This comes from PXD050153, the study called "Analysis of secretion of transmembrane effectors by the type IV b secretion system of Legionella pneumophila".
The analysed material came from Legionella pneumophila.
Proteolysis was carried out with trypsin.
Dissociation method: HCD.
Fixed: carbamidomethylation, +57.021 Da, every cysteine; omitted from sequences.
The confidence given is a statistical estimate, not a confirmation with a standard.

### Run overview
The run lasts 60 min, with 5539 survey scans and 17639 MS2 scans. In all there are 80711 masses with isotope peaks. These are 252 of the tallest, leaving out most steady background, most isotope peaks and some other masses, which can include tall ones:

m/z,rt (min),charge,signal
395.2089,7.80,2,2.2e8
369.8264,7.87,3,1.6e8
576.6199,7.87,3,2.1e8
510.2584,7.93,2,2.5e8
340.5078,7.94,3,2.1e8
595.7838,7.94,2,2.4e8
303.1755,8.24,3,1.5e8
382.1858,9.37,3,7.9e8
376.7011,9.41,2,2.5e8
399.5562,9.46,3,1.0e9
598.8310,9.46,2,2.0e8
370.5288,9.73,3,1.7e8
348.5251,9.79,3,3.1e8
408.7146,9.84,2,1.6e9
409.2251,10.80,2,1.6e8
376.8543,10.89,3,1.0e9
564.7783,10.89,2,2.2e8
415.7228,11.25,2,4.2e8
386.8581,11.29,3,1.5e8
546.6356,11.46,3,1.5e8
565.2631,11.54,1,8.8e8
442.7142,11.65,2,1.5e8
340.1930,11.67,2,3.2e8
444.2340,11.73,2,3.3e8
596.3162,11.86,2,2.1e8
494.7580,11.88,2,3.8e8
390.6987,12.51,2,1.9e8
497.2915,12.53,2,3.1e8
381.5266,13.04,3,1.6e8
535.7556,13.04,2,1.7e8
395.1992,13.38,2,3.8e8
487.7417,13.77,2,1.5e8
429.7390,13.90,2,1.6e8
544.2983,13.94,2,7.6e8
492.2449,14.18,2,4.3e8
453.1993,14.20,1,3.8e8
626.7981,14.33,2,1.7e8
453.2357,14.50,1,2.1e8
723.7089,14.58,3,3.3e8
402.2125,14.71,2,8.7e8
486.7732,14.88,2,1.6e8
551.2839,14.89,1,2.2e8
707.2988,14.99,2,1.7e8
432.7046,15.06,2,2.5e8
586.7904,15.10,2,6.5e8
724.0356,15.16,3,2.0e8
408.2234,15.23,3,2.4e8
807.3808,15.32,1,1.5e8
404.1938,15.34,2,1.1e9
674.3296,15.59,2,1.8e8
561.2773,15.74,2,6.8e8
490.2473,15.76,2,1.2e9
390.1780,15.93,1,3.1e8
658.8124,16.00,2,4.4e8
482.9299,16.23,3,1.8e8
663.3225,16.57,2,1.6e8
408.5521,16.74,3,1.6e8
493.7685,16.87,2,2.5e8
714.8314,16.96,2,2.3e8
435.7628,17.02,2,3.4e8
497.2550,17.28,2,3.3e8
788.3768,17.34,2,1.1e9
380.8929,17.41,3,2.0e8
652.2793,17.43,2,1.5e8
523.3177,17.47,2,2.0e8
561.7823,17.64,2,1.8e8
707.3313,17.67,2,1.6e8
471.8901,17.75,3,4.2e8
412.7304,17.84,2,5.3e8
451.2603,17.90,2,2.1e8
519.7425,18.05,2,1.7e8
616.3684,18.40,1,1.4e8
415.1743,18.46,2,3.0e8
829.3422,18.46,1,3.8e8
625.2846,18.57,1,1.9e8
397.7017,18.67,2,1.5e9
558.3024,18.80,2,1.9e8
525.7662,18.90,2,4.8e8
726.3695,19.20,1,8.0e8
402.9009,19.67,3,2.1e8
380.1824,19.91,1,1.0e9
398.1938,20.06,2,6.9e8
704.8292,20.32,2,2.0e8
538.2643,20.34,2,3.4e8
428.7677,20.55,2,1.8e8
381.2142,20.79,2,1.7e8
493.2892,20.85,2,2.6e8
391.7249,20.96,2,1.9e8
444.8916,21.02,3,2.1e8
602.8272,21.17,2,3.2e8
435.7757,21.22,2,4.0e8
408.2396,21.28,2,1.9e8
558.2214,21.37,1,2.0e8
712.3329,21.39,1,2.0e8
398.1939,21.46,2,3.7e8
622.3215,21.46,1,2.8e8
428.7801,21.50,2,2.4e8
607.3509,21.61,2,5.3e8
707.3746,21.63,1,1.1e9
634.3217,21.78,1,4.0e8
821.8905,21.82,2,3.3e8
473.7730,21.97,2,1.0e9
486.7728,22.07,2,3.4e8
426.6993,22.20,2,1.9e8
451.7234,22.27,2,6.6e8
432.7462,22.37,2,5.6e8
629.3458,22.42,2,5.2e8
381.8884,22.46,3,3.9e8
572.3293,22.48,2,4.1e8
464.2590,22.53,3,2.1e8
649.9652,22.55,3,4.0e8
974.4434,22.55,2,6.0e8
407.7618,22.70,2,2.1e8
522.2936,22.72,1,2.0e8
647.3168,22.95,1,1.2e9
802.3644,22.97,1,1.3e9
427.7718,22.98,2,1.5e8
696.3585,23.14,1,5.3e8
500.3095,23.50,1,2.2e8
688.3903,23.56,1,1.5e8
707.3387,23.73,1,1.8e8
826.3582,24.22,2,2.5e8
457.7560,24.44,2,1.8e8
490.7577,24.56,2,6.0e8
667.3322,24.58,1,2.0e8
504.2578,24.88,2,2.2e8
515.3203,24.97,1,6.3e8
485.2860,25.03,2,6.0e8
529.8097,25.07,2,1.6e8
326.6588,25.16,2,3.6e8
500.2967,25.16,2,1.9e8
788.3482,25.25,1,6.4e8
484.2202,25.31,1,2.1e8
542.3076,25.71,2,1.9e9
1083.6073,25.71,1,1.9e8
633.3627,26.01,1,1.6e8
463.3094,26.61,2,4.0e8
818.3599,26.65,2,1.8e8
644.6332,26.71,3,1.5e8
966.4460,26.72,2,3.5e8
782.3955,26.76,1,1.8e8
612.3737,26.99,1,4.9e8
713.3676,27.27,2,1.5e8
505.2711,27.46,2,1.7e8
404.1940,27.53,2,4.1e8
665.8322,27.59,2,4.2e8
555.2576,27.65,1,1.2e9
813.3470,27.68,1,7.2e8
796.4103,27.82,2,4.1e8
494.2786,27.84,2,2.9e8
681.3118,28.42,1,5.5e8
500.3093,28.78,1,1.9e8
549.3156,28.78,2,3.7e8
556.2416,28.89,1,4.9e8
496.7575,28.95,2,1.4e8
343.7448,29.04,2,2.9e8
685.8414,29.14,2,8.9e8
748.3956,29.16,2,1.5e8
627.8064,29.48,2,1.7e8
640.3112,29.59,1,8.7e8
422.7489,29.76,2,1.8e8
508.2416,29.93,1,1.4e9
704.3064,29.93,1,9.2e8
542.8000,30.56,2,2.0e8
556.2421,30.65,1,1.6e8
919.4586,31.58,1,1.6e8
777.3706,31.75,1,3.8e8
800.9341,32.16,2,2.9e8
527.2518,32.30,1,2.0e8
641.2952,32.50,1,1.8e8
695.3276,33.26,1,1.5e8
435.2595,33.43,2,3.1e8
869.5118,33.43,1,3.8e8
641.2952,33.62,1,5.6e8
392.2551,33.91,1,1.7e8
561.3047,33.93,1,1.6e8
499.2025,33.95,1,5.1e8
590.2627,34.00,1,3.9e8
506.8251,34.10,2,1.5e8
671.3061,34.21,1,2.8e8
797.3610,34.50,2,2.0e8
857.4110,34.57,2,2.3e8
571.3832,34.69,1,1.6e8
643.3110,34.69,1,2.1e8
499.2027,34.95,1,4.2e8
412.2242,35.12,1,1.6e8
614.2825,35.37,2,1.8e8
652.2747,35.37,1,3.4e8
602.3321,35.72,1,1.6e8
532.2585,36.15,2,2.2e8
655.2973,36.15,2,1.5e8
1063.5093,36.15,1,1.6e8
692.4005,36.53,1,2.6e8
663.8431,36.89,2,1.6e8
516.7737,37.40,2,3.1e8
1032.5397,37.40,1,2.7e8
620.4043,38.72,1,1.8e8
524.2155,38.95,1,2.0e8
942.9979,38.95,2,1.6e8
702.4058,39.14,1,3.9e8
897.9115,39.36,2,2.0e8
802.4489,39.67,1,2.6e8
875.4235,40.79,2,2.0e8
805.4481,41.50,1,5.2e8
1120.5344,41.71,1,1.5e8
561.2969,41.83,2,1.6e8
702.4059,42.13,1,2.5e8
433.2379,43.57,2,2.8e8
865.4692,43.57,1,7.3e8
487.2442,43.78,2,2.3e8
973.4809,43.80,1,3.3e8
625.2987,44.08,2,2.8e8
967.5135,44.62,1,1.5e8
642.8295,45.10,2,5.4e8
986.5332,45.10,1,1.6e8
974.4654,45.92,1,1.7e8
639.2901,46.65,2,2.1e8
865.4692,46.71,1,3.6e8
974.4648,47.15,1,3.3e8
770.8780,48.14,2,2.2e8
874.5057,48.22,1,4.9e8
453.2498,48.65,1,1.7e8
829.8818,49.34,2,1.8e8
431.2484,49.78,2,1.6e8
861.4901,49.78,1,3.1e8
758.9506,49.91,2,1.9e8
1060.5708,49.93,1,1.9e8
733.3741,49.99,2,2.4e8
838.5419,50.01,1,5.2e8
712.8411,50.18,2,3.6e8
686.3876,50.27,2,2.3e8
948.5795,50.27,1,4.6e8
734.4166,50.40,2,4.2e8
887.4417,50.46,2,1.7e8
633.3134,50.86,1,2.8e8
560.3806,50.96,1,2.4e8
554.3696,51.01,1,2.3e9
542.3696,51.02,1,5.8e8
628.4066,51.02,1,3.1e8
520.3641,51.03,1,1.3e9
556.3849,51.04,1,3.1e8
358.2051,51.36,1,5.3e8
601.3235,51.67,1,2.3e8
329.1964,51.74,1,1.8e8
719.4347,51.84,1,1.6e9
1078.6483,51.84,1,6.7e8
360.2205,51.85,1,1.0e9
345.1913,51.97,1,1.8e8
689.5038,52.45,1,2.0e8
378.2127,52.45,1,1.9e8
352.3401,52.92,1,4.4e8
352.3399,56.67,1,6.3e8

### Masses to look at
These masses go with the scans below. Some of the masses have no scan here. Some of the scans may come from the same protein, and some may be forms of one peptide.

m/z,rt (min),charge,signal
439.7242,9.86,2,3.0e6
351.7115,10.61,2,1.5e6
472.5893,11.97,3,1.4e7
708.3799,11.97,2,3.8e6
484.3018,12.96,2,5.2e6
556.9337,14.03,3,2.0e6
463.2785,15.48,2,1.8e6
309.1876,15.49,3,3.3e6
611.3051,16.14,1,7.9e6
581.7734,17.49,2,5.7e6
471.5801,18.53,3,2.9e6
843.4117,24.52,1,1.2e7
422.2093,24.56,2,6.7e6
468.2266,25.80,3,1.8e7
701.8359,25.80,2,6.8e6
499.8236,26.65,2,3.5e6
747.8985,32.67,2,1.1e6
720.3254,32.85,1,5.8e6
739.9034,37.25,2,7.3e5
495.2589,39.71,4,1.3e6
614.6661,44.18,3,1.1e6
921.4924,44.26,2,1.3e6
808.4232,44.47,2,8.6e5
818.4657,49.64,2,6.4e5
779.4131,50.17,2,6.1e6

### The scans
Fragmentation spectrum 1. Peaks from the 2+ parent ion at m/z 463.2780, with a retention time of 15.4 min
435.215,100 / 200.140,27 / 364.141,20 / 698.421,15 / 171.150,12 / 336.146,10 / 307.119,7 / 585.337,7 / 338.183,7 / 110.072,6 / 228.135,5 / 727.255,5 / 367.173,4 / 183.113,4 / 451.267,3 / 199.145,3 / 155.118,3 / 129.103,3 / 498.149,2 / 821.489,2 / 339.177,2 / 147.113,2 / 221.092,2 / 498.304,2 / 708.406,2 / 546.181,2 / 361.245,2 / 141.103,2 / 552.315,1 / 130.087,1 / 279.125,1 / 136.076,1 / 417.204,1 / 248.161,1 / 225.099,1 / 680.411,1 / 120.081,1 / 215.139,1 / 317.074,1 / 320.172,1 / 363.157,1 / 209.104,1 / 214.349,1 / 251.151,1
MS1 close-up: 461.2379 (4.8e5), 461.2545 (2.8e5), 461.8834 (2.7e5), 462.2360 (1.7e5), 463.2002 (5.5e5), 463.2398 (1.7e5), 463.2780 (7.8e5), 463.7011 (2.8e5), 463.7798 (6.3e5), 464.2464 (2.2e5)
Matched peaks:
mz,ion
147.113,y1 +K
248.161,y2 +T
361.245,y3 +I
498.304,y4 +H
585.337,y5 +S
698.421,y6 +I
228.135,b2 +NI
129.103,y1-H2O
130.087,y1-NH3
680.411,y6-H2O
200.140,a2
320.172,internal-ISH-H2O
338.183,internal-ISH
451.267,internal-IISH
110.072,imm. H
Top candidate: NIISHITK
Match confidence: 99%

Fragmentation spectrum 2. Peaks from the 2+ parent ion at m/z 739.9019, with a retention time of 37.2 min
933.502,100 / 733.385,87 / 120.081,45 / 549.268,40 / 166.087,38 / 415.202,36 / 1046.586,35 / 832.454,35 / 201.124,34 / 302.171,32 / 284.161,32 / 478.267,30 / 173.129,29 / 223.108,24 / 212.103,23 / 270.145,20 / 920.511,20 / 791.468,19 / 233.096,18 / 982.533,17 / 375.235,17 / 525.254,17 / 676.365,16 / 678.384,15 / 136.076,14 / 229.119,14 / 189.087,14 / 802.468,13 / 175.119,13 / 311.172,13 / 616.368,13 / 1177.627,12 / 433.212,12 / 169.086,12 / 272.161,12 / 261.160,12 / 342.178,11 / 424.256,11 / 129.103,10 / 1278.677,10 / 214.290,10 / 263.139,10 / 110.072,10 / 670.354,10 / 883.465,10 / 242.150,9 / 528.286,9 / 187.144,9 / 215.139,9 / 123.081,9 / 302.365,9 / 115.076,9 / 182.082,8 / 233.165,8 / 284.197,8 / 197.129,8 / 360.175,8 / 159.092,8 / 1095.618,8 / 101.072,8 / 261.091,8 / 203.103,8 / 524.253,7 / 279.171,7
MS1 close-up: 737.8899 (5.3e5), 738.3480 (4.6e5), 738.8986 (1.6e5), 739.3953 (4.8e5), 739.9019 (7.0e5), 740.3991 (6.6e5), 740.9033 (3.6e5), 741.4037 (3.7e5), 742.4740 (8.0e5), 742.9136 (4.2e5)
Matched peaks:
mz,ion
175.119,y1 +R
375.235,y3 +SI
676.365,y6 +SVD
733.385,y7 +G
832.454,y8 +V
933.502,y9 +T
1046.586,y10 +I
1177.627,y11 +M
1278.677,y12 +T
201.124,b2 +SL
302.171,b3 +T
433.212,b4 +M
284.161,b3-H2O
415.202,b4-H2O
528.286,b5-H2O
173.129,a2
187.144,internal-LT-CO
197.129,internal-LT-H2O
215.139,internal-LT
233.096,internal-TM
Top candidate: SLTMITVGSVDSIR
Match confidence: 99%

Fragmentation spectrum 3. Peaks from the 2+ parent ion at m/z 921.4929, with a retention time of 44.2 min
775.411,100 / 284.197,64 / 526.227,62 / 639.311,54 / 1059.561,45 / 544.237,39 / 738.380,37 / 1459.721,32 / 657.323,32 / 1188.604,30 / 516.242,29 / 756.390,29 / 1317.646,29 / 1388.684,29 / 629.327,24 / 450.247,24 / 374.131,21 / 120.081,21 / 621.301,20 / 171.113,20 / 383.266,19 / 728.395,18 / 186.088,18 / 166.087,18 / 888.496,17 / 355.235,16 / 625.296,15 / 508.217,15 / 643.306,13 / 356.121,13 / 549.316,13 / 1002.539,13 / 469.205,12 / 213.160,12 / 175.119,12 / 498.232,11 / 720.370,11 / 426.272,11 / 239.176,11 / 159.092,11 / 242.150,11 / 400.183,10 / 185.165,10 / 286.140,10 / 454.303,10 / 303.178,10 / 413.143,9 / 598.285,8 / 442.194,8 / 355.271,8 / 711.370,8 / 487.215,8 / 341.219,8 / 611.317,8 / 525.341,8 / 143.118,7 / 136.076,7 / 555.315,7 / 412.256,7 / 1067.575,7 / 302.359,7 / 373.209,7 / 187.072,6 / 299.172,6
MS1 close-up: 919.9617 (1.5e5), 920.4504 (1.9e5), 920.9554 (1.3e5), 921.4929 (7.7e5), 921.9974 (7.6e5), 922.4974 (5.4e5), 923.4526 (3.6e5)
Matched peaks:
mz,ion
175.119,y1 +R
303.178,y2 +Q
450.247,y3 +F
549.316,y4 +V
775.411,y6 +PE
888.496,y7 +L
1002.539,y8 +N
1059.561,y9 +G
1188.604,y10 +E
1317.646,y11 +E
1388.684,y12 +A
1459.721,y13 +A
171.113,b2 +GL
284.197,b3 +L
383.266,b4 +V
454.303,b5 +A
525.341,b6 +A
1067.575,b11
143.118,a2
355.271,a4
185.165,internal-LV-CO
187.072,internal-EG
213.160,internal-LV
242.150,internal-VAA
355.235,internal-LVAA
120.081,imm. F
Top candidate: GLLVAAEEGNLPEVFQR
Match confidence: 99%

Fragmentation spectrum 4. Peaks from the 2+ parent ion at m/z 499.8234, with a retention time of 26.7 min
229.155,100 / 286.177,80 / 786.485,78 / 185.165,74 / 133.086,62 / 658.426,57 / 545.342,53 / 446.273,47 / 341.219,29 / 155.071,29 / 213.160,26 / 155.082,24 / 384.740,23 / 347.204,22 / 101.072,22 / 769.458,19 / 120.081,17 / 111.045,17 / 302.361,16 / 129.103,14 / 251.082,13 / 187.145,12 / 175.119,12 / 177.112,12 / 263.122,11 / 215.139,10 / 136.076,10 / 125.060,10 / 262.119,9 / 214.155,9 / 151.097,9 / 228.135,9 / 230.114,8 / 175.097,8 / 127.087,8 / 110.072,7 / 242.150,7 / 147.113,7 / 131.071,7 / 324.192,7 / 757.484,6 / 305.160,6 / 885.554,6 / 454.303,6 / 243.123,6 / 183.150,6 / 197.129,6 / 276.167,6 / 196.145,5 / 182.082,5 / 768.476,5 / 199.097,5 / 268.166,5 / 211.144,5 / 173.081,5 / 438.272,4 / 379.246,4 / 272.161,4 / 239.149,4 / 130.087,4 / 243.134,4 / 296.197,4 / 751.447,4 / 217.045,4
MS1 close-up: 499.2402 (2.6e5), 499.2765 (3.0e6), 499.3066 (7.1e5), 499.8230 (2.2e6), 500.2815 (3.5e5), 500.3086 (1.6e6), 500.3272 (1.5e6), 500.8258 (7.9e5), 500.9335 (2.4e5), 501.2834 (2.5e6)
Matched peaks:
mz,ion
175.119,y1 +R
276.167,y2 +T
347.204,y3 +A
446.273,y4 +V
545.342,y5 +V
658.426,y6 +L
786.485,y7 +Q
885.554,y8 +V
213.160,b2 +LV
341.219,b3 +Q
454.303,b4 +L
768.476,y7-H2O
769.458,y7-NH3
384.740,y7-H2O^2
324.192,b3-NH3
185.165,a2
214.155,internal-QL-CO
228.135,internal-VQ
242.150,internal-QL
272.161,internal-VAT
101.072,imm. Q
Top candidate: LVQLVVATR
Match confidence: 99%

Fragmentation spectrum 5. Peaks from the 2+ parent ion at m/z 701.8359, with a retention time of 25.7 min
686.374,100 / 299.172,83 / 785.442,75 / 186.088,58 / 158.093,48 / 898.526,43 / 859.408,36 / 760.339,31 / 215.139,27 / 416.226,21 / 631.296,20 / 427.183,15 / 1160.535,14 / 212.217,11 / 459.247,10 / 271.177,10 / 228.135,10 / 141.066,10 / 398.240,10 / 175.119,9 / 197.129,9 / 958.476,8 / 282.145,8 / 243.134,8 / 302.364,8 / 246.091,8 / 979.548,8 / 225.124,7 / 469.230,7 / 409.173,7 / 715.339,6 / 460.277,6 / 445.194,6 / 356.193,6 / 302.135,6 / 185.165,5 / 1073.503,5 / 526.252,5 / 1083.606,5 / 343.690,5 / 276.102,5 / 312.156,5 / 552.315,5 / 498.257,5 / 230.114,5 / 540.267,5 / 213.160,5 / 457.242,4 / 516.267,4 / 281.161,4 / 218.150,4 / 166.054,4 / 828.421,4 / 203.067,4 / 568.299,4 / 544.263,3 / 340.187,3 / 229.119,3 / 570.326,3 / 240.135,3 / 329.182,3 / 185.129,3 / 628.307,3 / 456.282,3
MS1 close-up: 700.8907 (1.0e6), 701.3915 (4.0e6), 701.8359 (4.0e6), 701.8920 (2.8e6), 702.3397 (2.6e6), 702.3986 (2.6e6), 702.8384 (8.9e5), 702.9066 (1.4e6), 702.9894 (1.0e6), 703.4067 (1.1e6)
Matched peaks:
mz,ion
175.119,y1 +R
459.247,y3 +FH
631.296,y5 +GD
760.339,y6 +E
859.408,y7 +V
958.476,y8 +V
1073.503,y9 +D
1160.535,y10 +S
243.134,b2 +EL
445.194,b4 +SD
544.263,b5 +V
158.093,y1-NH3
628.307,y11-H2O^2
225.124,b2-H2O
312.156,b3-H2O
427.183,b4-H2O
526.252,b5-H2O
215.139,a2
516.267,a5
302.135,internal-SDV
Top candidate: ELSDVVEGDFHR
Match confidence: 98%

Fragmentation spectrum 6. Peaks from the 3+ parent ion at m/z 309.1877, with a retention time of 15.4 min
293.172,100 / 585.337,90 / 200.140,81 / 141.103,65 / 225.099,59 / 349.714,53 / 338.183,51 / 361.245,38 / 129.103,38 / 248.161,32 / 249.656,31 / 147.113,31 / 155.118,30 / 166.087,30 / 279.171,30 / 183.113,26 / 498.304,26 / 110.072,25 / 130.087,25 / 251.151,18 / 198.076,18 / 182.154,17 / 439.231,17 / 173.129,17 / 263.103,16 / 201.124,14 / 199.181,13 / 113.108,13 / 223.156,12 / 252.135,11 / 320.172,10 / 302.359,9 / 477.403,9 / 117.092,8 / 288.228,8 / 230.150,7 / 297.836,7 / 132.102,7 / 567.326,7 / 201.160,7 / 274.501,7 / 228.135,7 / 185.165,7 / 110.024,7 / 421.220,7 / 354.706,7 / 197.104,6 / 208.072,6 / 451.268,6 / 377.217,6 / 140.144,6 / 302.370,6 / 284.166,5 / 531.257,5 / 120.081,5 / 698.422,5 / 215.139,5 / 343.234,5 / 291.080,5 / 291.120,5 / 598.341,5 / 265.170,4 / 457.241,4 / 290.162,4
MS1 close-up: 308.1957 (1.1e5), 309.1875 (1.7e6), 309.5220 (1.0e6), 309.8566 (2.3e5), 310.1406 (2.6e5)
The same neutral mass as scan 1, at another charge and at about the same time. Recurring here: scan 1's b2, y1, y2, y3, y4, y5 and y6.
Matched peaks:
mz,ion
147.113,y1 +K
248.161,y2 +T
361.245,y3 +I
498.304,y4 +H
249.656,y4^2
585.337,y5 +S
293.172,y5^2
698.422,y6 +I
349.714,y6^2
228.135,b2 +NI
129.103,y1-H2O
130.087,y1-NH3
230.150,y2-H2O
343.234,y3-H2O
567.326,y5-H2O
284.166,y5-H2O^2
200.140,a2
173.129,internal-IS-CO
183.113,internal-IS-H2O
197.104,internal-SH-CO
201.124,internal-IS
215.139,internal-IT
223.156,internal-HI-CO
225.099,internal-SH
251.151,internal-HI
320.172,internal-ISH-H2O
338.183,internal-ISH
439.231,internal-SHIT
451.268,internal-IISH
110.072,imm. H
Top candidate: NIISHITK
Match confidence: 99%

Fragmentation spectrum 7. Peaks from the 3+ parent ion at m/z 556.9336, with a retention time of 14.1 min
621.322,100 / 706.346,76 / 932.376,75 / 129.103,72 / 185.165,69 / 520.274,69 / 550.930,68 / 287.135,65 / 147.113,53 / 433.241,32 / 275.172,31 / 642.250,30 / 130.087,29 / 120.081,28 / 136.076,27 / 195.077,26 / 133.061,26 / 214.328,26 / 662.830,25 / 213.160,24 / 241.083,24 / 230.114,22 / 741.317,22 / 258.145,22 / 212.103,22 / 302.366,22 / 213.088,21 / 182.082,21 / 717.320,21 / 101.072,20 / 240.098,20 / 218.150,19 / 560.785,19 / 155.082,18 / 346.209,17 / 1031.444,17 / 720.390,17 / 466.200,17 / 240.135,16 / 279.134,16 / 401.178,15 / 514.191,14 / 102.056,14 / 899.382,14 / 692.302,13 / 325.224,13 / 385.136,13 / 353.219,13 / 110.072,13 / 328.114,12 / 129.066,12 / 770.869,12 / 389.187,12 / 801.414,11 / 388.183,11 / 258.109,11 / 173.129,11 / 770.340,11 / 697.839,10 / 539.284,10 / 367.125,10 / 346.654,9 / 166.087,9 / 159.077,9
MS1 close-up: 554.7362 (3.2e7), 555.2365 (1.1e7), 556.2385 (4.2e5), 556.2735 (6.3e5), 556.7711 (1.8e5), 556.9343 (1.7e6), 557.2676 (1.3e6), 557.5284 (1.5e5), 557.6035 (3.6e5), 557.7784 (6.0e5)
Matched peaks:
mz,ion
147.113,y1 +K
218.150,y2 +A
275.172,y3 +G
346.209,y4 +A
433.241,y5 +S
520.274,y6 +S
621.322,y7 +T
720.390,y8 +V
560.785,y11^2 +RED
662.830,y13^2 +GF
706.346,y14^2 +S
770.869,y15^2 +E
258.109,b2 +QE
129.103,y1-H2O
130.087,y1-NH3
258.145,y3-NH3
697.839,y14-NH3^2
240.098,b2-H2O
241.083,b2-NH3
328.114,b3-NH3
385.136,b4-NH3
932.376,b8-NH3
466.200,b8-H2O^2
1031.444,b9-NH3
717.320,b14-H2O^2
101.072,a1
230.114,a2
550.930,p-H2O^3
129.066,internal-AG
159.077,internal-SA
287.135,internal-SAGA
401.178,internal-RED
102.056,imm. E
120.081,imm. F
Top candidate: QESGFREDVTSSAGAK
Match confidence: 99%

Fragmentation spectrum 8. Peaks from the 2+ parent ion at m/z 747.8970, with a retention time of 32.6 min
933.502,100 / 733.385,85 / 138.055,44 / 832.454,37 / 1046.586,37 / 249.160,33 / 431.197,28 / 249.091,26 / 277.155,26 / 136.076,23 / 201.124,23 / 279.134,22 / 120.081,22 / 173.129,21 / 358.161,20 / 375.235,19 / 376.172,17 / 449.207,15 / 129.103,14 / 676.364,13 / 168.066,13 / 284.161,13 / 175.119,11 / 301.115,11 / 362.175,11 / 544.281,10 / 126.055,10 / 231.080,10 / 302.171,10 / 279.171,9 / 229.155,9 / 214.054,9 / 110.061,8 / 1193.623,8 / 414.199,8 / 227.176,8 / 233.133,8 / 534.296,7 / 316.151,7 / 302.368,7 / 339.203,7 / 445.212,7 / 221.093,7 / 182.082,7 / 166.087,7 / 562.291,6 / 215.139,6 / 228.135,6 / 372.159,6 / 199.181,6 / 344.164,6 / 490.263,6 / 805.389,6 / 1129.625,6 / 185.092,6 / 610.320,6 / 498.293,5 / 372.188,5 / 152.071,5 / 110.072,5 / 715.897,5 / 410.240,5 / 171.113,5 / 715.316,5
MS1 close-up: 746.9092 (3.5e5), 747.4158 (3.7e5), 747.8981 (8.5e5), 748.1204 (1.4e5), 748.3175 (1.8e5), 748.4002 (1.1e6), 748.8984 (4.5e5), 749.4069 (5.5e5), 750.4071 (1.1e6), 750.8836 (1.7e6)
Relative to scan 2, the neutral mass is about 15.99 Da heavier. The peaks in common include scan 2's b3, y1, y3, y6, y7, y8, y9 and y10. Shifted by that mass: that scan's b4 to 449.207, y11 to 1193.623.
Matched peaks:
mz,ion
175.119,y1 +R
375.235,y3 +SI
490.263,y4 +D
676.364,y6 +SV
733.385,y7 +G
832.454,y8 +V
933.502,y9 +T
1046.586,y10 +I
1193.623,y11 +M[+15.9949]
201.124,b2 +SL
302.171,b3 +T
449.207,b4 +M[+15.9949]
562.291,b5 +I
1129.625,y11-CH4SO
284.161,b3-H2O
431.197,b4-H2O
498.293,b5-CH4SO
544.281,b5-H2O
173.129,a2
534.296,a5
715.897,p-CH4SO^2
215.139,internal-LT
231.080,internal-TM[+15.9949]-H2O
249.091,internal-TM[+15.9949]
316.151,internal-DSI
344.164,internal-LTM[+15.9949]-H2O
362.175,internal-LTM[+15.9949]
Top candidate: SLTM[+15.9949]ITVGSVDSIR
Match confidence: 99%

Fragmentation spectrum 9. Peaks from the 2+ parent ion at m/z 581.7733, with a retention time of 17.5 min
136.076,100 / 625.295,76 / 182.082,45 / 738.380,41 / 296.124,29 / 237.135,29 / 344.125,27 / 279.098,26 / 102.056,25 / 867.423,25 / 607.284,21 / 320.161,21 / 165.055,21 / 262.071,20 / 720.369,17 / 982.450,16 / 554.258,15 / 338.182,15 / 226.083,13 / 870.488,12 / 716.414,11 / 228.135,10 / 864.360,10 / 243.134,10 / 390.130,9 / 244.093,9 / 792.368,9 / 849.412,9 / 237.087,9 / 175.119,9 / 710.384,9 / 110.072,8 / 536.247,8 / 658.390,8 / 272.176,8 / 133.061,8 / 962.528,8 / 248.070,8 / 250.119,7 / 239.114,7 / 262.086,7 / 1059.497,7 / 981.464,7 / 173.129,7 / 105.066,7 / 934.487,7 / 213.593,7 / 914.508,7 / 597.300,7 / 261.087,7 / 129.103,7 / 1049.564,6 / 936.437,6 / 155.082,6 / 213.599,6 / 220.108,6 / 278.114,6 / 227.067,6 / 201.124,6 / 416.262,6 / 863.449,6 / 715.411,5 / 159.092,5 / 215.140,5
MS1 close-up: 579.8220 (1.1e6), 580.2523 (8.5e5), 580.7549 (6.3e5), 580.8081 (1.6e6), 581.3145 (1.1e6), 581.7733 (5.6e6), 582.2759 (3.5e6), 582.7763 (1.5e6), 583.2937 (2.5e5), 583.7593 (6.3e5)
Matched peaks:
mz,ion
182.082,y1 +Y
296.124,y2 +N
237.135,b2 +VH
338.182,b3 +T
554.258,b5 +SE
625.295,b6 +A
738.380,b7 +L
867.423,b8 +E
981.464,b9 +N
278.114,y2-H2O
279.098,y2-NH3
536.247,b5-H2O
607.284,b6-H2O
720.369,b7-H2O
849.412,b8-H2O
597.300,a6
710.384,a7
215.140,internal-LE-CO
226.083,internal-EN-H2O
239.114,internal-HT
243.134,internal-LE
244.093,internal-EN
102.056,imm. E
110.072,imm. H
136.076,imm. Y
Top candidate: VHTSEALENY
Match confidence: 99%

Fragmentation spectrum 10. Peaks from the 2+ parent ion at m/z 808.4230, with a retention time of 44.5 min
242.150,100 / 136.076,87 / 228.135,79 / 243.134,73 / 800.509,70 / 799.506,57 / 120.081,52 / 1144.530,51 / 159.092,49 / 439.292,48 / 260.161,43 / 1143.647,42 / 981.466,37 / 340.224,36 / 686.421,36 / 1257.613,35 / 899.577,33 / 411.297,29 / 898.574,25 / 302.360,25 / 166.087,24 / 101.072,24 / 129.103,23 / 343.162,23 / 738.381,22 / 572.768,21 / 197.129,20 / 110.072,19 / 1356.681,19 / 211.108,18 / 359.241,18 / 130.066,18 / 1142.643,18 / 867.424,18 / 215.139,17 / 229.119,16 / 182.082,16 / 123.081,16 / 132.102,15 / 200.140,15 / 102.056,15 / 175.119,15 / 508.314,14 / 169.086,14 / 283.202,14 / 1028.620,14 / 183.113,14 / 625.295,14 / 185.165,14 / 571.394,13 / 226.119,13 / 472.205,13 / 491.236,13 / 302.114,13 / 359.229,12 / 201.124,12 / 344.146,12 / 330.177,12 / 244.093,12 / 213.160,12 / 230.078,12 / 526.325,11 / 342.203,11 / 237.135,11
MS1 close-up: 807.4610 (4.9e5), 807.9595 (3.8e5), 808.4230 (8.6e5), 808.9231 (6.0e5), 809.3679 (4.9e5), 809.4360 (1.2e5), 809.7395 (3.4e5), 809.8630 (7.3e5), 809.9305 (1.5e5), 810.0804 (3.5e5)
Against scan 9, this peptide measures about 453.30 Da heavier. Shared peaks include scan 9's b2, b6, b7, b8 and b9.
Matched peaks:
mz,ion
132.102,y1 +L
260.161,y2 +Q
359.229,y3 +V
237.135,b2 +VH
625.295,b6
738.381,b7 +L
867.424,b8 +E
981.466,b9 +N
491.236,b9^2
1144.530,b10 +Y
572.768,b10^2
1257.613,b11 +L
1356.681,b12 +V
242.150,y2-H2O
243.134,y2-NH3
342.203,y3-NH3
101.072,imm. Q
102.056,imm. E
110.072,imm. H
136.076,imm. Y
Top candidate: VHTSEALENYLVQL
Match confidence: 99%

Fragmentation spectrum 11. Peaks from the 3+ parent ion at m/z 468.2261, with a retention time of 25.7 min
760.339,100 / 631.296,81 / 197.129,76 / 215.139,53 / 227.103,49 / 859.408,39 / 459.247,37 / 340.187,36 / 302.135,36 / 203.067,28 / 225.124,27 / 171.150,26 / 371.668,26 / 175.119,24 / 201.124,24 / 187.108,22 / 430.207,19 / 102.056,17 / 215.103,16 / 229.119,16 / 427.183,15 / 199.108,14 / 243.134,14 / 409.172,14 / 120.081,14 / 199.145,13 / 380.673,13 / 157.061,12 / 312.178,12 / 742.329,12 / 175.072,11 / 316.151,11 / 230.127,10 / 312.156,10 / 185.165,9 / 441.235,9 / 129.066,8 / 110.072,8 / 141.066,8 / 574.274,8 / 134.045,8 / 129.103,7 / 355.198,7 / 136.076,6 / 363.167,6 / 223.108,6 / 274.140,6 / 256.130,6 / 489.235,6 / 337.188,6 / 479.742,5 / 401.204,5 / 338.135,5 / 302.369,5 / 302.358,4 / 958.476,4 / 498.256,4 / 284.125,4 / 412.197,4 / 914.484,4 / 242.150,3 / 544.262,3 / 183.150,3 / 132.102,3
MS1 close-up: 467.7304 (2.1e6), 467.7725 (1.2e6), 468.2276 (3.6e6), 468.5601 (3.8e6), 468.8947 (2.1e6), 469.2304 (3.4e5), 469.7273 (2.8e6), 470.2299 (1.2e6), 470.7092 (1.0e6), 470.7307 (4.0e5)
The same neutral mass as scan 5, at another charge and at about the same time. The peaks in common include scan 5's b2, b5, y1, y3, y5, y6, y7 and y8.
Matched peaks:
mz,ion
175.119,y1 +R
312.178,y2 +H
459.247,y3 +F
230.127,y3^2
574.274,y4 +D
631.296,y5 +G
316.151,y5^2
760.339,y6 +E
380.673,y6^2
859.408,y7 +V
430.207,y7^2
958.476,y8 +V
479.742,y8^2
243.134,b2 +EL
544.262,b5 +SDV
441.235,y3-H2O
742.329,y6-H2O
371.668,y6-H2O^2
225.124,b2-H2O
312.156,b3-H2O
427.183,b4-H2O
102.056,a1
215.139,a2
171.150,internal-VV-CO
175.072,internal-SD-CO
187.108,internal-DV-CO
199.145,internal-VV
201.124,internal-LS
203.067,internal-SD
215.103,internal-DV
229.119,internal-VE
284.125,internal-SDV-H2O
302.135,internal-SDV
401.204,internal-SDVV
110.072,imm. H
120.081,imm. F
Top candidate: ELSDVVEGDFHR
Match confidence: 99%

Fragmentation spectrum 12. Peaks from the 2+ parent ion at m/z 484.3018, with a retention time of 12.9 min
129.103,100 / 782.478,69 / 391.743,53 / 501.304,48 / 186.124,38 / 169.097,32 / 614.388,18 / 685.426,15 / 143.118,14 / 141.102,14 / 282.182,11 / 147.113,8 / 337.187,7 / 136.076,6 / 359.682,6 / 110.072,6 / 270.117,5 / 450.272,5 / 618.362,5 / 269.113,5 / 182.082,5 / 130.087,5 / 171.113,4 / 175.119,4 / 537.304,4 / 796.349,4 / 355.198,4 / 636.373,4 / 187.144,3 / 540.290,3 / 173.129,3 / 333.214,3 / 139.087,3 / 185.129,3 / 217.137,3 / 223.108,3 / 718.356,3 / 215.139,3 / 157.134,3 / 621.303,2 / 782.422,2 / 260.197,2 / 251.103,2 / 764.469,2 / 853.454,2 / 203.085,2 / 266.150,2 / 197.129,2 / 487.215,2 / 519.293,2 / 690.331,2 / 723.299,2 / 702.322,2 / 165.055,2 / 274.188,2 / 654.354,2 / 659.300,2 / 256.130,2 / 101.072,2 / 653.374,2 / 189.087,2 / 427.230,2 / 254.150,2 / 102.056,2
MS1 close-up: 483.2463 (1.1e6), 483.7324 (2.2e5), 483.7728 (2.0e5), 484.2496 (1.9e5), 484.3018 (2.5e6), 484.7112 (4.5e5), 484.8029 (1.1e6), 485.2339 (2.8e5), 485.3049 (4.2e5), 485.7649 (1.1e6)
Matched peaks:
mz,ion
147.113,y1 +K
333.214,y3 +SV
501.304,y5 +PA
614.388,y6 +L
685.426,y7 +A
782.478,y8 +P
391.743,y8^2
186.124,b2 +GK
129.103,y1-H2O
130.087,y1-NH3
764.469,y8-H2O
169.097,b2-NH3
266.150,b3-NH3
337.187,b4-NH3
450.272,b5-NH3
618.362,b7-NH3
157.134,internal-AL-CO
185.129,internal-AL
256.130,internal-PAS
282.182,internal-PAL
355.198,internal-PASV
537.304,internal-PALPAS
Top candidate: GKPALPASVK
Match confidence: 99%

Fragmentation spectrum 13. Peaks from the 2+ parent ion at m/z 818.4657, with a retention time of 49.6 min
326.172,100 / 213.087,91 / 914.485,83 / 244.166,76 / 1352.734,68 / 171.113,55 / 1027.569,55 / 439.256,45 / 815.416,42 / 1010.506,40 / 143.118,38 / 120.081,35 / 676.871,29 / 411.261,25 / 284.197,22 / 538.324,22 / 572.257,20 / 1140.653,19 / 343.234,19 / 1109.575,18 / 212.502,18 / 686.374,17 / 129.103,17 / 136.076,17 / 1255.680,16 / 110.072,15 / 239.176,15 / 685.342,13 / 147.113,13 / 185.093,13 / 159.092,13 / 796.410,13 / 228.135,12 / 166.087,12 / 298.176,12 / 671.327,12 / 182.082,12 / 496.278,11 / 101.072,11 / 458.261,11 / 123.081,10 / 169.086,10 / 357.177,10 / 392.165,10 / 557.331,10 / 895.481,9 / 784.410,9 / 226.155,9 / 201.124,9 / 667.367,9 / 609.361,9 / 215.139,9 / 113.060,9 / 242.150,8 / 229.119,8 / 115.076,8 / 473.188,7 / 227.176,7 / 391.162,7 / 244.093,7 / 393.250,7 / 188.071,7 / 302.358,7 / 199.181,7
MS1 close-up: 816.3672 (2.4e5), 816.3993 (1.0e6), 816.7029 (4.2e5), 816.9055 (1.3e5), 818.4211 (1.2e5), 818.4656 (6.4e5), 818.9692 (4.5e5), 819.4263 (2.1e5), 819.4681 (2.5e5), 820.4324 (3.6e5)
Matched peaks:
mz,ion
147.113,y1 +K
244.166,y2 +P
343.234,y3 +V
458.261,y4 +D
557.331,y5 +V
686.374,y6 +E
815.416,y7 +E
914.485,y8 +V
1027.569,y9 +I
1140.653,y10 +I
1255.680,y11 +D
1352.734,y12 +P
676.871,y12^2
171.113,b2 +GI
284.197,b3 +I
496.278,b5 +PD
609.361,b6 +I
129.103,y1-H2O
226.155,y2-H2O
143.118,a2
185.093,internal-PD-CO
199.181,internal-II-CO
201.124,internal-DI-CO
213.087,internal-PD
227.176,internal-II
229.119,internal-DI
326.172,internal-IPD
439.256,internal-IIPD
473.188,internal-EEVD
538.324,internal-PDIIV
667.367,internal-PDIIVE
Top candidate: GIIPDIIVEEVDVPK
Match confidence: 99%

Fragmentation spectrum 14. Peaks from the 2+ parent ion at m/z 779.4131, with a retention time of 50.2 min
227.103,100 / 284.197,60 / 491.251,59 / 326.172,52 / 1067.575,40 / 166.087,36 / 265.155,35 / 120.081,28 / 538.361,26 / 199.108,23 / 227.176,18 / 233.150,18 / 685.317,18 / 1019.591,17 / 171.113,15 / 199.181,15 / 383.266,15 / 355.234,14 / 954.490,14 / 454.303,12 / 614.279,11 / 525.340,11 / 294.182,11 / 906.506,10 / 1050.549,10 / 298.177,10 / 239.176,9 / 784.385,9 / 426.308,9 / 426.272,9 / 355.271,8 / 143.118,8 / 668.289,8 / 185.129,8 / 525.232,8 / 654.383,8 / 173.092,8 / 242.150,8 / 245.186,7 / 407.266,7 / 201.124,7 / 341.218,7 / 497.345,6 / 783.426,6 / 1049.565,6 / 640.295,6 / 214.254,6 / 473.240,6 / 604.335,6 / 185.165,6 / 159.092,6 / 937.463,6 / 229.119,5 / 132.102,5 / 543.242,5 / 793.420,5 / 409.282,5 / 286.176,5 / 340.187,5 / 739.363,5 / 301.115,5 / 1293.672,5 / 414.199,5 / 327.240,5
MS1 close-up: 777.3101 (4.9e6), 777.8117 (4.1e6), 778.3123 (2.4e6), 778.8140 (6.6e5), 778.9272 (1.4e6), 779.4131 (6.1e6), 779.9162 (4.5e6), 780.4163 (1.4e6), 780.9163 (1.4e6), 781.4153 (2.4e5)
Relative to scan 3, this peptide measures about 284.16 Da lighter. Recurring here: scan 3's b2, b3, b4, b5, b6 and b11. Moved by the same mass: that scan's y3 to 166.087 (y1 here), y4 to 265.155 (y2 here), y6 to 491.251 (y4 here), y7 to 604.335 (y5 here).
Matched peaks:
mz,ion
166.087,y1 +F
265.155,y2 +V
491.251,y4 +PE
604.335,y5 +L
171.113,b2 +GL
284.197,b3 +L
383.266,b4 +V
454.303,b5 +A
525.340,b6 +A
654.383,b7 +E
783.426,b8 +E
954.490,b10 +GN
1067.575,b11 +L
1293.672,b13 +PE
473.240,y4-H2O
937.463,b10-NH3
1049.565,b11-H2O
1050.549,b11-NH3
143.118,a2
355.271,a4
426.308,a5
497.345,a6
199.108,internal-PE-CO
199.181,internal-LL-CO
201.124,internal-EV-CO
227.103,internal-PE
227.176,internal-LL
229.119,internal-EV
242.150,internal-VAA
301.115,internal-EGN
326.172,internal-PEV
340.187,internal-LPE
355.234,internal-LVAA
414.199,internal-EGNL
120.081,imm. F
Top candidate: GLLVAAEEGNLPEVF
Match confidence: 99%

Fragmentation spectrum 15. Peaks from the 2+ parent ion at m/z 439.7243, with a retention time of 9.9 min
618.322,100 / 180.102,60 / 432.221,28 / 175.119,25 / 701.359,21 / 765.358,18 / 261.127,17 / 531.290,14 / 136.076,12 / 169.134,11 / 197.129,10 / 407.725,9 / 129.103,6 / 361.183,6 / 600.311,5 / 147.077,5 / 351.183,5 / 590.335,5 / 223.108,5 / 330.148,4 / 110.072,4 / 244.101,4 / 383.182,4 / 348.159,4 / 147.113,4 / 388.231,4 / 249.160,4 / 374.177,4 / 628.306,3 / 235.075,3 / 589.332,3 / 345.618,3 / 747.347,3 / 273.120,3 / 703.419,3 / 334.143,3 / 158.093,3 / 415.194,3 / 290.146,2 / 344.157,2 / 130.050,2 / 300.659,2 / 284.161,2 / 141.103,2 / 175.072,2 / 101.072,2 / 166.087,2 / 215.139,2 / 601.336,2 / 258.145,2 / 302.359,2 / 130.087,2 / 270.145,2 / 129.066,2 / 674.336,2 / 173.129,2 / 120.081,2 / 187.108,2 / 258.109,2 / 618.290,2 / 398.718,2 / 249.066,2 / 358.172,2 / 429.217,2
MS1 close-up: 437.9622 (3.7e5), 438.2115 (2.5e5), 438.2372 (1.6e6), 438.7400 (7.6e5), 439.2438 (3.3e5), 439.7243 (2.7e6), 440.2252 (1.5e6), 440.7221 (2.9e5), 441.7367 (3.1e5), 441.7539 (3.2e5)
Matched peaks:
mz,ion
175.119,y1 +R
290.146,y2 +D
361.183,y3 +A
432.221,y4 +A
531.290,y5 +V
618.322,y6 +S
765.358,y7 +M[+15.9949]
383.182,y7^2
261.127,b2 +IM[+15.9949]
348.159,b3 +S
158.093,y1-NH3
273.120,y2-NH3
344.157,y3-NH3
415.194,y4-NH3
600.311,y6-H2O
300.659,y6-H2O^2
701.359,y7-CH4SO
747.347,y7-H2O
351.183,y7-CH4SO^2
374.177,y7-H2O^2
197.129,b2-CH4SO
284.161,b3-CH4SO
330.148,b3-H2O
429.217,b4-H2O
407.725,p-CH4SO^2
187.108,internal-SV
235.075,internal-M[+15.9949]S
258.109,internal-AAD
258.145,internal-SVA
334.143,internal-M[+15.9949]SV
Top candidate: IM[+15.9949]SVAADR
Match confidence: 99%

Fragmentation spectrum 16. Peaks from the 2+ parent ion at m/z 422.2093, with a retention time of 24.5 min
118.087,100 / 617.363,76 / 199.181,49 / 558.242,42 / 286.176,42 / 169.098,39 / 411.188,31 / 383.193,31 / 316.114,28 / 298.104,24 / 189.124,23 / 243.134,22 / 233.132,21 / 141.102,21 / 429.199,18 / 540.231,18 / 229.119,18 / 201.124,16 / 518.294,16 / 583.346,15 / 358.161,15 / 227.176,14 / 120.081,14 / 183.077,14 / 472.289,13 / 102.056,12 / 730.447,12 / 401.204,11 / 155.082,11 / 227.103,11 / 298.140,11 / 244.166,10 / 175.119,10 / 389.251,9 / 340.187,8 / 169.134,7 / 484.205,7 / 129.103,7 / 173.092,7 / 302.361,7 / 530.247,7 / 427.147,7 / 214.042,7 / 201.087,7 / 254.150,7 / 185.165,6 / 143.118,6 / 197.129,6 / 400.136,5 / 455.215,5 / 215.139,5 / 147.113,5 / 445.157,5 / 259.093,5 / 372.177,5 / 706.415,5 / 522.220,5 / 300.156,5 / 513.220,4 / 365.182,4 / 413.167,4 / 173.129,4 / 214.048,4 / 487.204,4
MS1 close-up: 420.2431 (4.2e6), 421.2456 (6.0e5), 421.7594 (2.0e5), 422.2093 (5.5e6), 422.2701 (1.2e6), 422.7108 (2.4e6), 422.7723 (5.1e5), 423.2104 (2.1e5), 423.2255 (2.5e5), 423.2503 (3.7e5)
Matched peaks:
mz,ion
118.087,y1 +V
189.124,y2 +A
286.176,y3 +P
201.087,b2 +EA
316.114,b3 +D
429.199,b4 +L
558.242,b5 +E
183.077,b2-H2O
298.104,b3-H2O
411.188,b4-H2O
540.231,b5-H2O
102.056,a1
173.092,a2
401.204,a4
530.247,a5
298.140,internal-EPA
300.156,internal-ADL
340.187,internal-LEP
358.161,internal-DLE
455.215,internal-DLEP
Top candidate: EADLEPAV
Match confidence: 99%

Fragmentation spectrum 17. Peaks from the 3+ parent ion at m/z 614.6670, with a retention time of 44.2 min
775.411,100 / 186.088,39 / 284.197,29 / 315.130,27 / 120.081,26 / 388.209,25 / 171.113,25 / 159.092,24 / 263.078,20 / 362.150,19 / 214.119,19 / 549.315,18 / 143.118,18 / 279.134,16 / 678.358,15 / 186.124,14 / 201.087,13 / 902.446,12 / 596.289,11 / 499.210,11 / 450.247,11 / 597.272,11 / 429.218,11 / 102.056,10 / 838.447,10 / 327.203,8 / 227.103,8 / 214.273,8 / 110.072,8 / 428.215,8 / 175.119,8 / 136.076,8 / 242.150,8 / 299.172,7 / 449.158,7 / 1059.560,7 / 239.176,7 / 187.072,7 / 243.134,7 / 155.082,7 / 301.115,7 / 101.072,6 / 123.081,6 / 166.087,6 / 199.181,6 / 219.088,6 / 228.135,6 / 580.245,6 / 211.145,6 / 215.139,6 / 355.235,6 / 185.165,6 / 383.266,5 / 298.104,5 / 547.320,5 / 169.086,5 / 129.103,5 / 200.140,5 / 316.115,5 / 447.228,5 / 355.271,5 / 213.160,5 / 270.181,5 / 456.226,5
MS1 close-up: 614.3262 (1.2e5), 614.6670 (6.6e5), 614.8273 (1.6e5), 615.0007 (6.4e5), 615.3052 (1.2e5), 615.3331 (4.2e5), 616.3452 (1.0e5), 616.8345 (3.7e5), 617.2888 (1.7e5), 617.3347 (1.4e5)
The same neutral mass as scan 3, at another charge and at about the same time. Shared peaks include that scan's b2, b3, b4, y1, y3, y4, y6 and y9.
Matched peaks:
mz,ion
175.119,y1 +R
450.247,y3 +FQ
549.315,y4 +V
678.358,y5 +E
775.411,y6 +P
388.209,y6^2
1059.560,y9 +GNL
171.113,b2 +GL
284.197,b3 +L
383.266,b4 +V
143.118,a2
355.271,a4
242.150,internal-VAA
298.104,internal-EEG-H2O
301.115,internal-EGN
316.115,internal-EEG
355.235,internal-LVAA
101.072,imm. Q
102.056,imm. E
120.081,imm. F
Top candidate: GLLVAAEEGNLPEVFQR
Match confidence: 99%

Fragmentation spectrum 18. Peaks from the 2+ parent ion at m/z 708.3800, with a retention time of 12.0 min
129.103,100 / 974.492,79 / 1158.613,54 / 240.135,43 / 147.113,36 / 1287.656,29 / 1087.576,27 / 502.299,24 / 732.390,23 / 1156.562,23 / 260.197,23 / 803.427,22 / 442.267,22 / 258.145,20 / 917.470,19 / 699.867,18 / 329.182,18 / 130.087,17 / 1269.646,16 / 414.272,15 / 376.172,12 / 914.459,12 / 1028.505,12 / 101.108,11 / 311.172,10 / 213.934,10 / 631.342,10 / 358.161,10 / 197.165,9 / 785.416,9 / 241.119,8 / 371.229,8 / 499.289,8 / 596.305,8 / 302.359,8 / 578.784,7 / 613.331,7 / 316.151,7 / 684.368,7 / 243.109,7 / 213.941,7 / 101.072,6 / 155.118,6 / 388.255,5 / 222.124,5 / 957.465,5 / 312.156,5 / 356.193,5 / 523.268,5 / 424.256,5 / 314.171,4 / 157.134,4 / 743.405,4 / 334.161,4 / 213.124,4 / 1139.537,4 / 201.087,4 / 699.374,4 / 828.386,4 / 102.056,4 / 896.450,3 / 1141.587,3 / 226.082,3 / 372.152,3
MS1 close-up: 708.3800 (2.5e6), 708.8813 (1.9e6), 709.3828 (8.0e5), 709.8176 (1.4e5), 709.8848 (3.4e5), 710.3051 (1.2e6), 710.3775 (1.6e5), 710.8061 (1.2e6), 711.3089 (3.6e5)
Matched peaks:
mz,ion
147.113,y1 +K
260.197,y2 +I
388.255,y3 +Q
502.299,y4 +N
631.342,y5 +E
732.390,y6 +T
803.427,y7 +A
917.470,y8 +N
974.492,y9 +G
1087.576,y10 +L
1158.613,y11 +A
1287.656,y12 +E
258.145,b2 +KE
329.182,b3 +A
442.267,b4 +L
499.289,b5 +G
613.331,b6 +N
684.368,b7 +A
785.416,b8 +T
914.459,b9 +E
1028.505,b10 +N
1156.562,b11 +Q
578.784,b11^2
1269.646,b12 +I
129.103,y1-H2O
130.087,y1-NH3
371.229,y3-NH3
957.465,y9-NH3
1141.587,y11-NH3
240.135,b2-H2O
241.119,b2-NH3
311.172,b3-H2O
312.156,b3-NH3
424.256,b4-H2O
596.305,b6-NH3
896.450,b9-H2O
1139.537,b11-NH3
101.108,a1
414.272,a4
699.374,p-H2O^2
699.867,p-NH3^2
201.087,internal-EA
243.109,internal-NQ
314.171,internal-EAL
356.193,internal-NQI
372.152,internal-ENQ
101.072,imm. Q
102.056,imm. E
Top candidate: KEALGNATENQIK
Match confidence: 99%

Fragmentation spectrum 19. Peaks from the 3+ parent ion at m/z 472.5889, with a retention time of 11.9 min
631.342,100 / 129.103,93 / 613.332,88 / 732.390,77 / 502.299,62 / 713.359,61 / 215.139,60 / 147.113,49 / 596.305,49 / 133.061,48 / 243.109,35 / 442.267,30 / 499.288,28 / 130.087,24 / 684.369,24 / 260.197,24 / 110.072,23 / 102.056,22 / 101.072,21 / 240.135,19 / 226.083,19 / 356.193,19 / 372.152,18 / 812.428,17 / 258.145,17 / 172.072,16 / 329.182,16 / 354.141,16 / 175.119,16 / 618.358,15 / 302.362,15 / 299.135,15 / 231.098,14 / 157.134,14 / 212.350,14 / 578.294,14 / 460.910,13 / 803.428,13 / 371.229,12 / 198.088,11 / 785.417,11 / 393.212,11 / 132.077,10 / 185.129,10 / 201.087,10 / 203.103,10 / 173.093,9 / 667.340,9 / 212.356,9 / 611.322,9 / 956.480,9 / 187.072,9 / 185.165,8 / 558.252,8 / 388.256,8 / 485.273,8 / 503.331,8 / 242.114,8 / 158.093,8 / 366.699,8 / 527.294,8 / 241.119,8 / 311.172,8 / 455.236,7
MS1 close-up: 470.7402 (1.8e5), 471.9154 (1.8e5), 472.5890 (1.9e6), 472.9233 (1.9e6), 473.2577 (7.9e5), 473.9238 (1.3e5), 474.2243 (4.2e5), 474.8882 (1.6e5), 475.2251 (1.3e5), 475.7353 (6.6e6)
Same neutral mass as scan 18, at another charge and at about the same time. Shared peaks include that scan's b8, y1, y2, y3, y4, y5, y6 and y7.
Matched peaks:
mz,ion
147.113,y1 +K
260.197,y2 +I
388.256,y3 +Q
502.299,y4 +N
631.342,y5 +E
732.390,y6 +T
366.699,y6^2
803.428,y7 +A
258.145,b2 +KE
329.182,b3 +A
442.267,b4 +L
499.288,b5 +G
613.332,b6 +N
684.369,b7 +A
785.417,b8 +T
393.212,b8^2
129.103,y1-H2O
130.087,y1-NH3
371.229,y3-NH3
485.273,y4-NH3
956.480,y9-H2O
240.135,b2-H2O
241.119,b2-NH3
311.172,b3-H2O
596.305,b6-NH3
667.340,b7-NH3
157.134,internal-AL-CO
172.072,internal-GN
173.093,internal-AT
185.129,internal-AL
201.087,internal-EA
203.103,internal-TE-CO
231.098,internal-TE
243.109,internal-NQ
354.141,internal-ENQ-H2O
356.193,internal-NQI
372.152,internal-ENQ
101.072,imm. Q
102.056,imm. E
Top candidate: KEALGNATENQIK
Match confidence: 99%

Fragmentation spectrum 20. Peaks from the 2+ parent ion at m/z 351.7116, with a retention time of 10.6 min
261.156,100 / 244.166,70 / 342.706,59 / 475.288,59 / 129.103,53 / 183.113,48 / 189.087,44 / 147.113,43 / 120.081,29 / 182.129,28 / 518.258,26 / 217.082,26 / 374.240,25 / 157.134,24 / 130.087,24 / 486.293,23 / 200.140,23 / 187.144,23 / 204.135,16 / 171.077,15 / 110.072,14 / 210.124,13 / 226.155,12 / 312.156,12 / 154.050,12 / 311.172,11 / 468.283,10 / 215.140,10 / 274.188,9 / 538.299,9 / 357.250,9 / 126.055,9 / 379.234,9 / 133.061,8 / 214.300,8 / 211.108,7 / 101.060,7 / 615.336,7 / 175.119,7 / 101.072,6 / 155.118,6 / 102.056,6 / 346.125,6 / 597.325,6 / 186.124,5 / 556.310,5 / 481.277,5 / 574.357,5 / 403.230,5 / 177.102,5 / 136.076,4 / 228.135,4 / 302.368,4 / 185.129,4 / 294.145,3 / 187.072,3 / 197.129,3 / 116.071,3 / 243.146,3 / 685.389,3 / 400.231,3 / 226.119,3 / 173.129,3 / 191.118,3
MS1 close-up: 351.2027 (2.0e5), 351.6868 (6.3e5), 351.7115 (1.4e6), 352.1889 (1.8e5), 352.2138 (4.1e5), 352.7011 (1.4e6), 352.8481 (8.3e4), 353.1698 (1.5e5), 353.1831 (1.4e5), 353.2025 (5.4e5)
Matched peaks:
mz,ion
147.113,y1 +K
204.135,y2 +G
261.156,y3 +G
374.240,y4 +I
475.288,y5 +T
574.357,y6 +V
228.135,b2 +QV
556.310,b6
129.103,y1-H2O
130.087,y1-NH3
186.124,y2-H2O
243.146,y3-H2O
210.124,b2-H2O
211.108,b2-NH3
311.172,b3-H2O
312.156,b3-NH3
481.277,b5-H2O
538.299,b6-H2O
101.072,a1
200.140,a2
342.706,p-H2O^2
187.144,internal-TI-CO
197.129,internal-TI-H2O
215.140,internal-TI
Top candidate: QVTIGGK
Match confidence: 99%

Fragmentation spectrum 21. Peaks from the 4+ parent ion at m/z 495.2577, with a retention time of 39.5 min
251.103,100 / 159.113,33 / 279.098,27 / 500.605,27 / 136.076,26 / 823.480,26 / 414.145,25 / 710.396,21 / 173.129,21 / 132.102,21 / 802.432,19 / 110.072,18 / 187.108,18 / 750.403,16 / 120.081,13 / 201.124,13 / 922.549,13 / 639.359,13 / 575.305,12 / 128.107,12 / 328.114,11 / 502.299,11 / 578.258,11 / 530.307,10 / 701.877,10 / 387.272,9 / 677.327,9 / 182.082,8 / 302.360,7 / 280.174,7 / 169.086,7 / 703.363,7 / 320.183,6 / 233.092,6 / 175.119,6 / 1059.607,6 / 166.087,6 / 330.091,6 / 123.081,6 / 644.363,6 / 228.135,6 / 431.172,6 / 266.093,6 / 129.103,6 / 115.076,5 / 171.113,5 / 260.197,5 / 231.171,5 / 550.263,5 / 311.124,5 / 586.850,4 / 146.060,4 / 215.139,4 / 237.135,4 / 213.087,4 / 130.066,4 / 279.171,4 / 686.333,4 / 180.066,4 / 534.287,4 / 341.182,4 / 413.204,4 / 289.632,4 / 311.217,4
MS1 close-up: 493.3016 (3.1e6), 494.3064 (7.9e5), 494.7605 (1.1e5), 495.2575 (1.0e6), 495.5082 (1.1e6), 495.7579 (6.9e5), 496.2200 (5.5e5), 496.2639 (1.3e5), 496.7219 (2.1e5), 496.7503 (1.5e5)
Matched peaks:
mz,ion
175.119,y1 +R
387.272,y3 +VL
502.299,y4 +D
639.359,y5 +H
320.183,y5^2
710.396,y6 +A
823.480,y7 +I
922.549,y8 +V
1059.607,y9 +H
530.307,y9^2
586.850,y10^2 +I
644.363,y11^2 +D
701.877,y12^2 +D
750.403,y13^2 +P
500.605,y13^3
534.287,y14^3 +T
279.098,b2 +DY
251.103,a2
173.129,internal-VT-CO
201.124,internal-VT
213.087,internal-PD
237.135,internal-HV
328.114,internal-PDD
413.204,internal-VTPD
578.258,internal-PDDIH
677.327,internal-PDDIHV
110.072,imm. H
136.076,imm. Y
Top candidate: DYVTPDDIHVIAHDVLR
Match confidence: 99%

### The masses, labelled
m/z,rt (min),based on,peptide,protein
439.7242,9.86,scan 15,IM[+15.9949]SVAADR,Cytochrome b (A0AAQ2I444)
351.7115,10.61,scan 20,QVTIGGK,MoxR family ATPase (A0A129LE40)
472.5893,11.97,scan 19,KEALGNATENQIK,MoxR family ATPase (A0A129LE40)
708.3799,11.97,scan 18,KEALGNATENQIK,MoxR family ATPase (A0A129LE40)
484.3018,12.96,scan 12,GKPALPASVK,Cytochrome b (A0AAQ2I444)
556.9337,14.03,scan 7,QESGFREDVTSSAGAK,Transglycosylase SLT domain-containing protein (A0AAN5T0W6)
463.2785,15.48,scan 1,NIISHITK,AI-2E family transporter (A0A2S8C9H3)
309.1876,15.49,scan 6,NIISHITK,AI-2E family transporter (A0A2S8C9H3)
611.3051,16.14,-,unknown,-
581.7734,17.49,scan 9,VHTSEALENY,MoxR family ATPase (A0A129LE40)
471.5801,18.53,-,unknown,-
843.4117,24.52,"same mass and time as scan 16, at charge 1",EADLEPAV,Amino acid permease (A0AAN5PHU7)
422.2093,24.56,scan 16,EADLEPAV,Amino acid permease (A0AAN5PHU7)
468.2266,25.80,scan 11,ELSDVVEGDFHR,MoxR family ATPase (A0A129LE40)
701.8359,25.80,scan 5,ELSDVVEGDFHR,MoxR family ATPase (A0A129LE40)
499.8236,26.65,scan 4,LVQLVVATR,MoxR family ATPase (A0A129LE40)
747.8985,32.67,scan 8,SLTM[+15.9949]ITVGSVDSIR,Amino acid permease (A0AAN5PHU7)
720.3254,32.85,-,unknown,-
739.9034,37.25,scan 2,SLTMITVGSVDSIR,Amino acid permease (A0AAN5PHU7)
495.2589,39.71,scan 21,DYVTPDDIHVIAHDVLR,MoxR family ATPase (A0A129LE40)
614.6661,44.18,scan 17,GLLVAAEEGNLPEVFQR,Amino acid permease (A0AAN5PHU7)
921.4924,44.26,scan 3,GLLVAAEEGNLPEVFQR,Amino acid permease (A0AAN5PHU7)
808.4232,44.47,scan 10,VHTSEALENYLVQL,MoxR family ATPase (A0A129LE40)
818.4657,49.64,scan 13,GIIPDIIVEEVDVPK,S41 family peptidase (A0A130SFW9)
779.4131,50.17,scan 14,GLLVAAEEGNLPEVF,Amino acid permease (A0AAN5PHU7)

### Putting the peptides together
- Scans 2, 3, 8, 14, 16 and 17: 4 peptides of Amino acid permease (JBJ86_08930, A0AAN5PHU7). These scans cover residues 12-25, 306-322 and 460-467 of its 467 residues.
- Scans 4, 5, 9, 10, 11, 18, 19, 20 and 21: 7 peptides of MoxR family ATPase (NCTC12000_03057, A0A129LE40). These scans cover residues 63-74, 135-141, 197-209, 228-246 and 285-301 of its 331 residues.
- Scans 12 and 15: 2 peptides of Cytochrome b (O6C86_15920, A0AAQ2I444). These scans cover residues 71-80 and 107-114 of its 182 residues.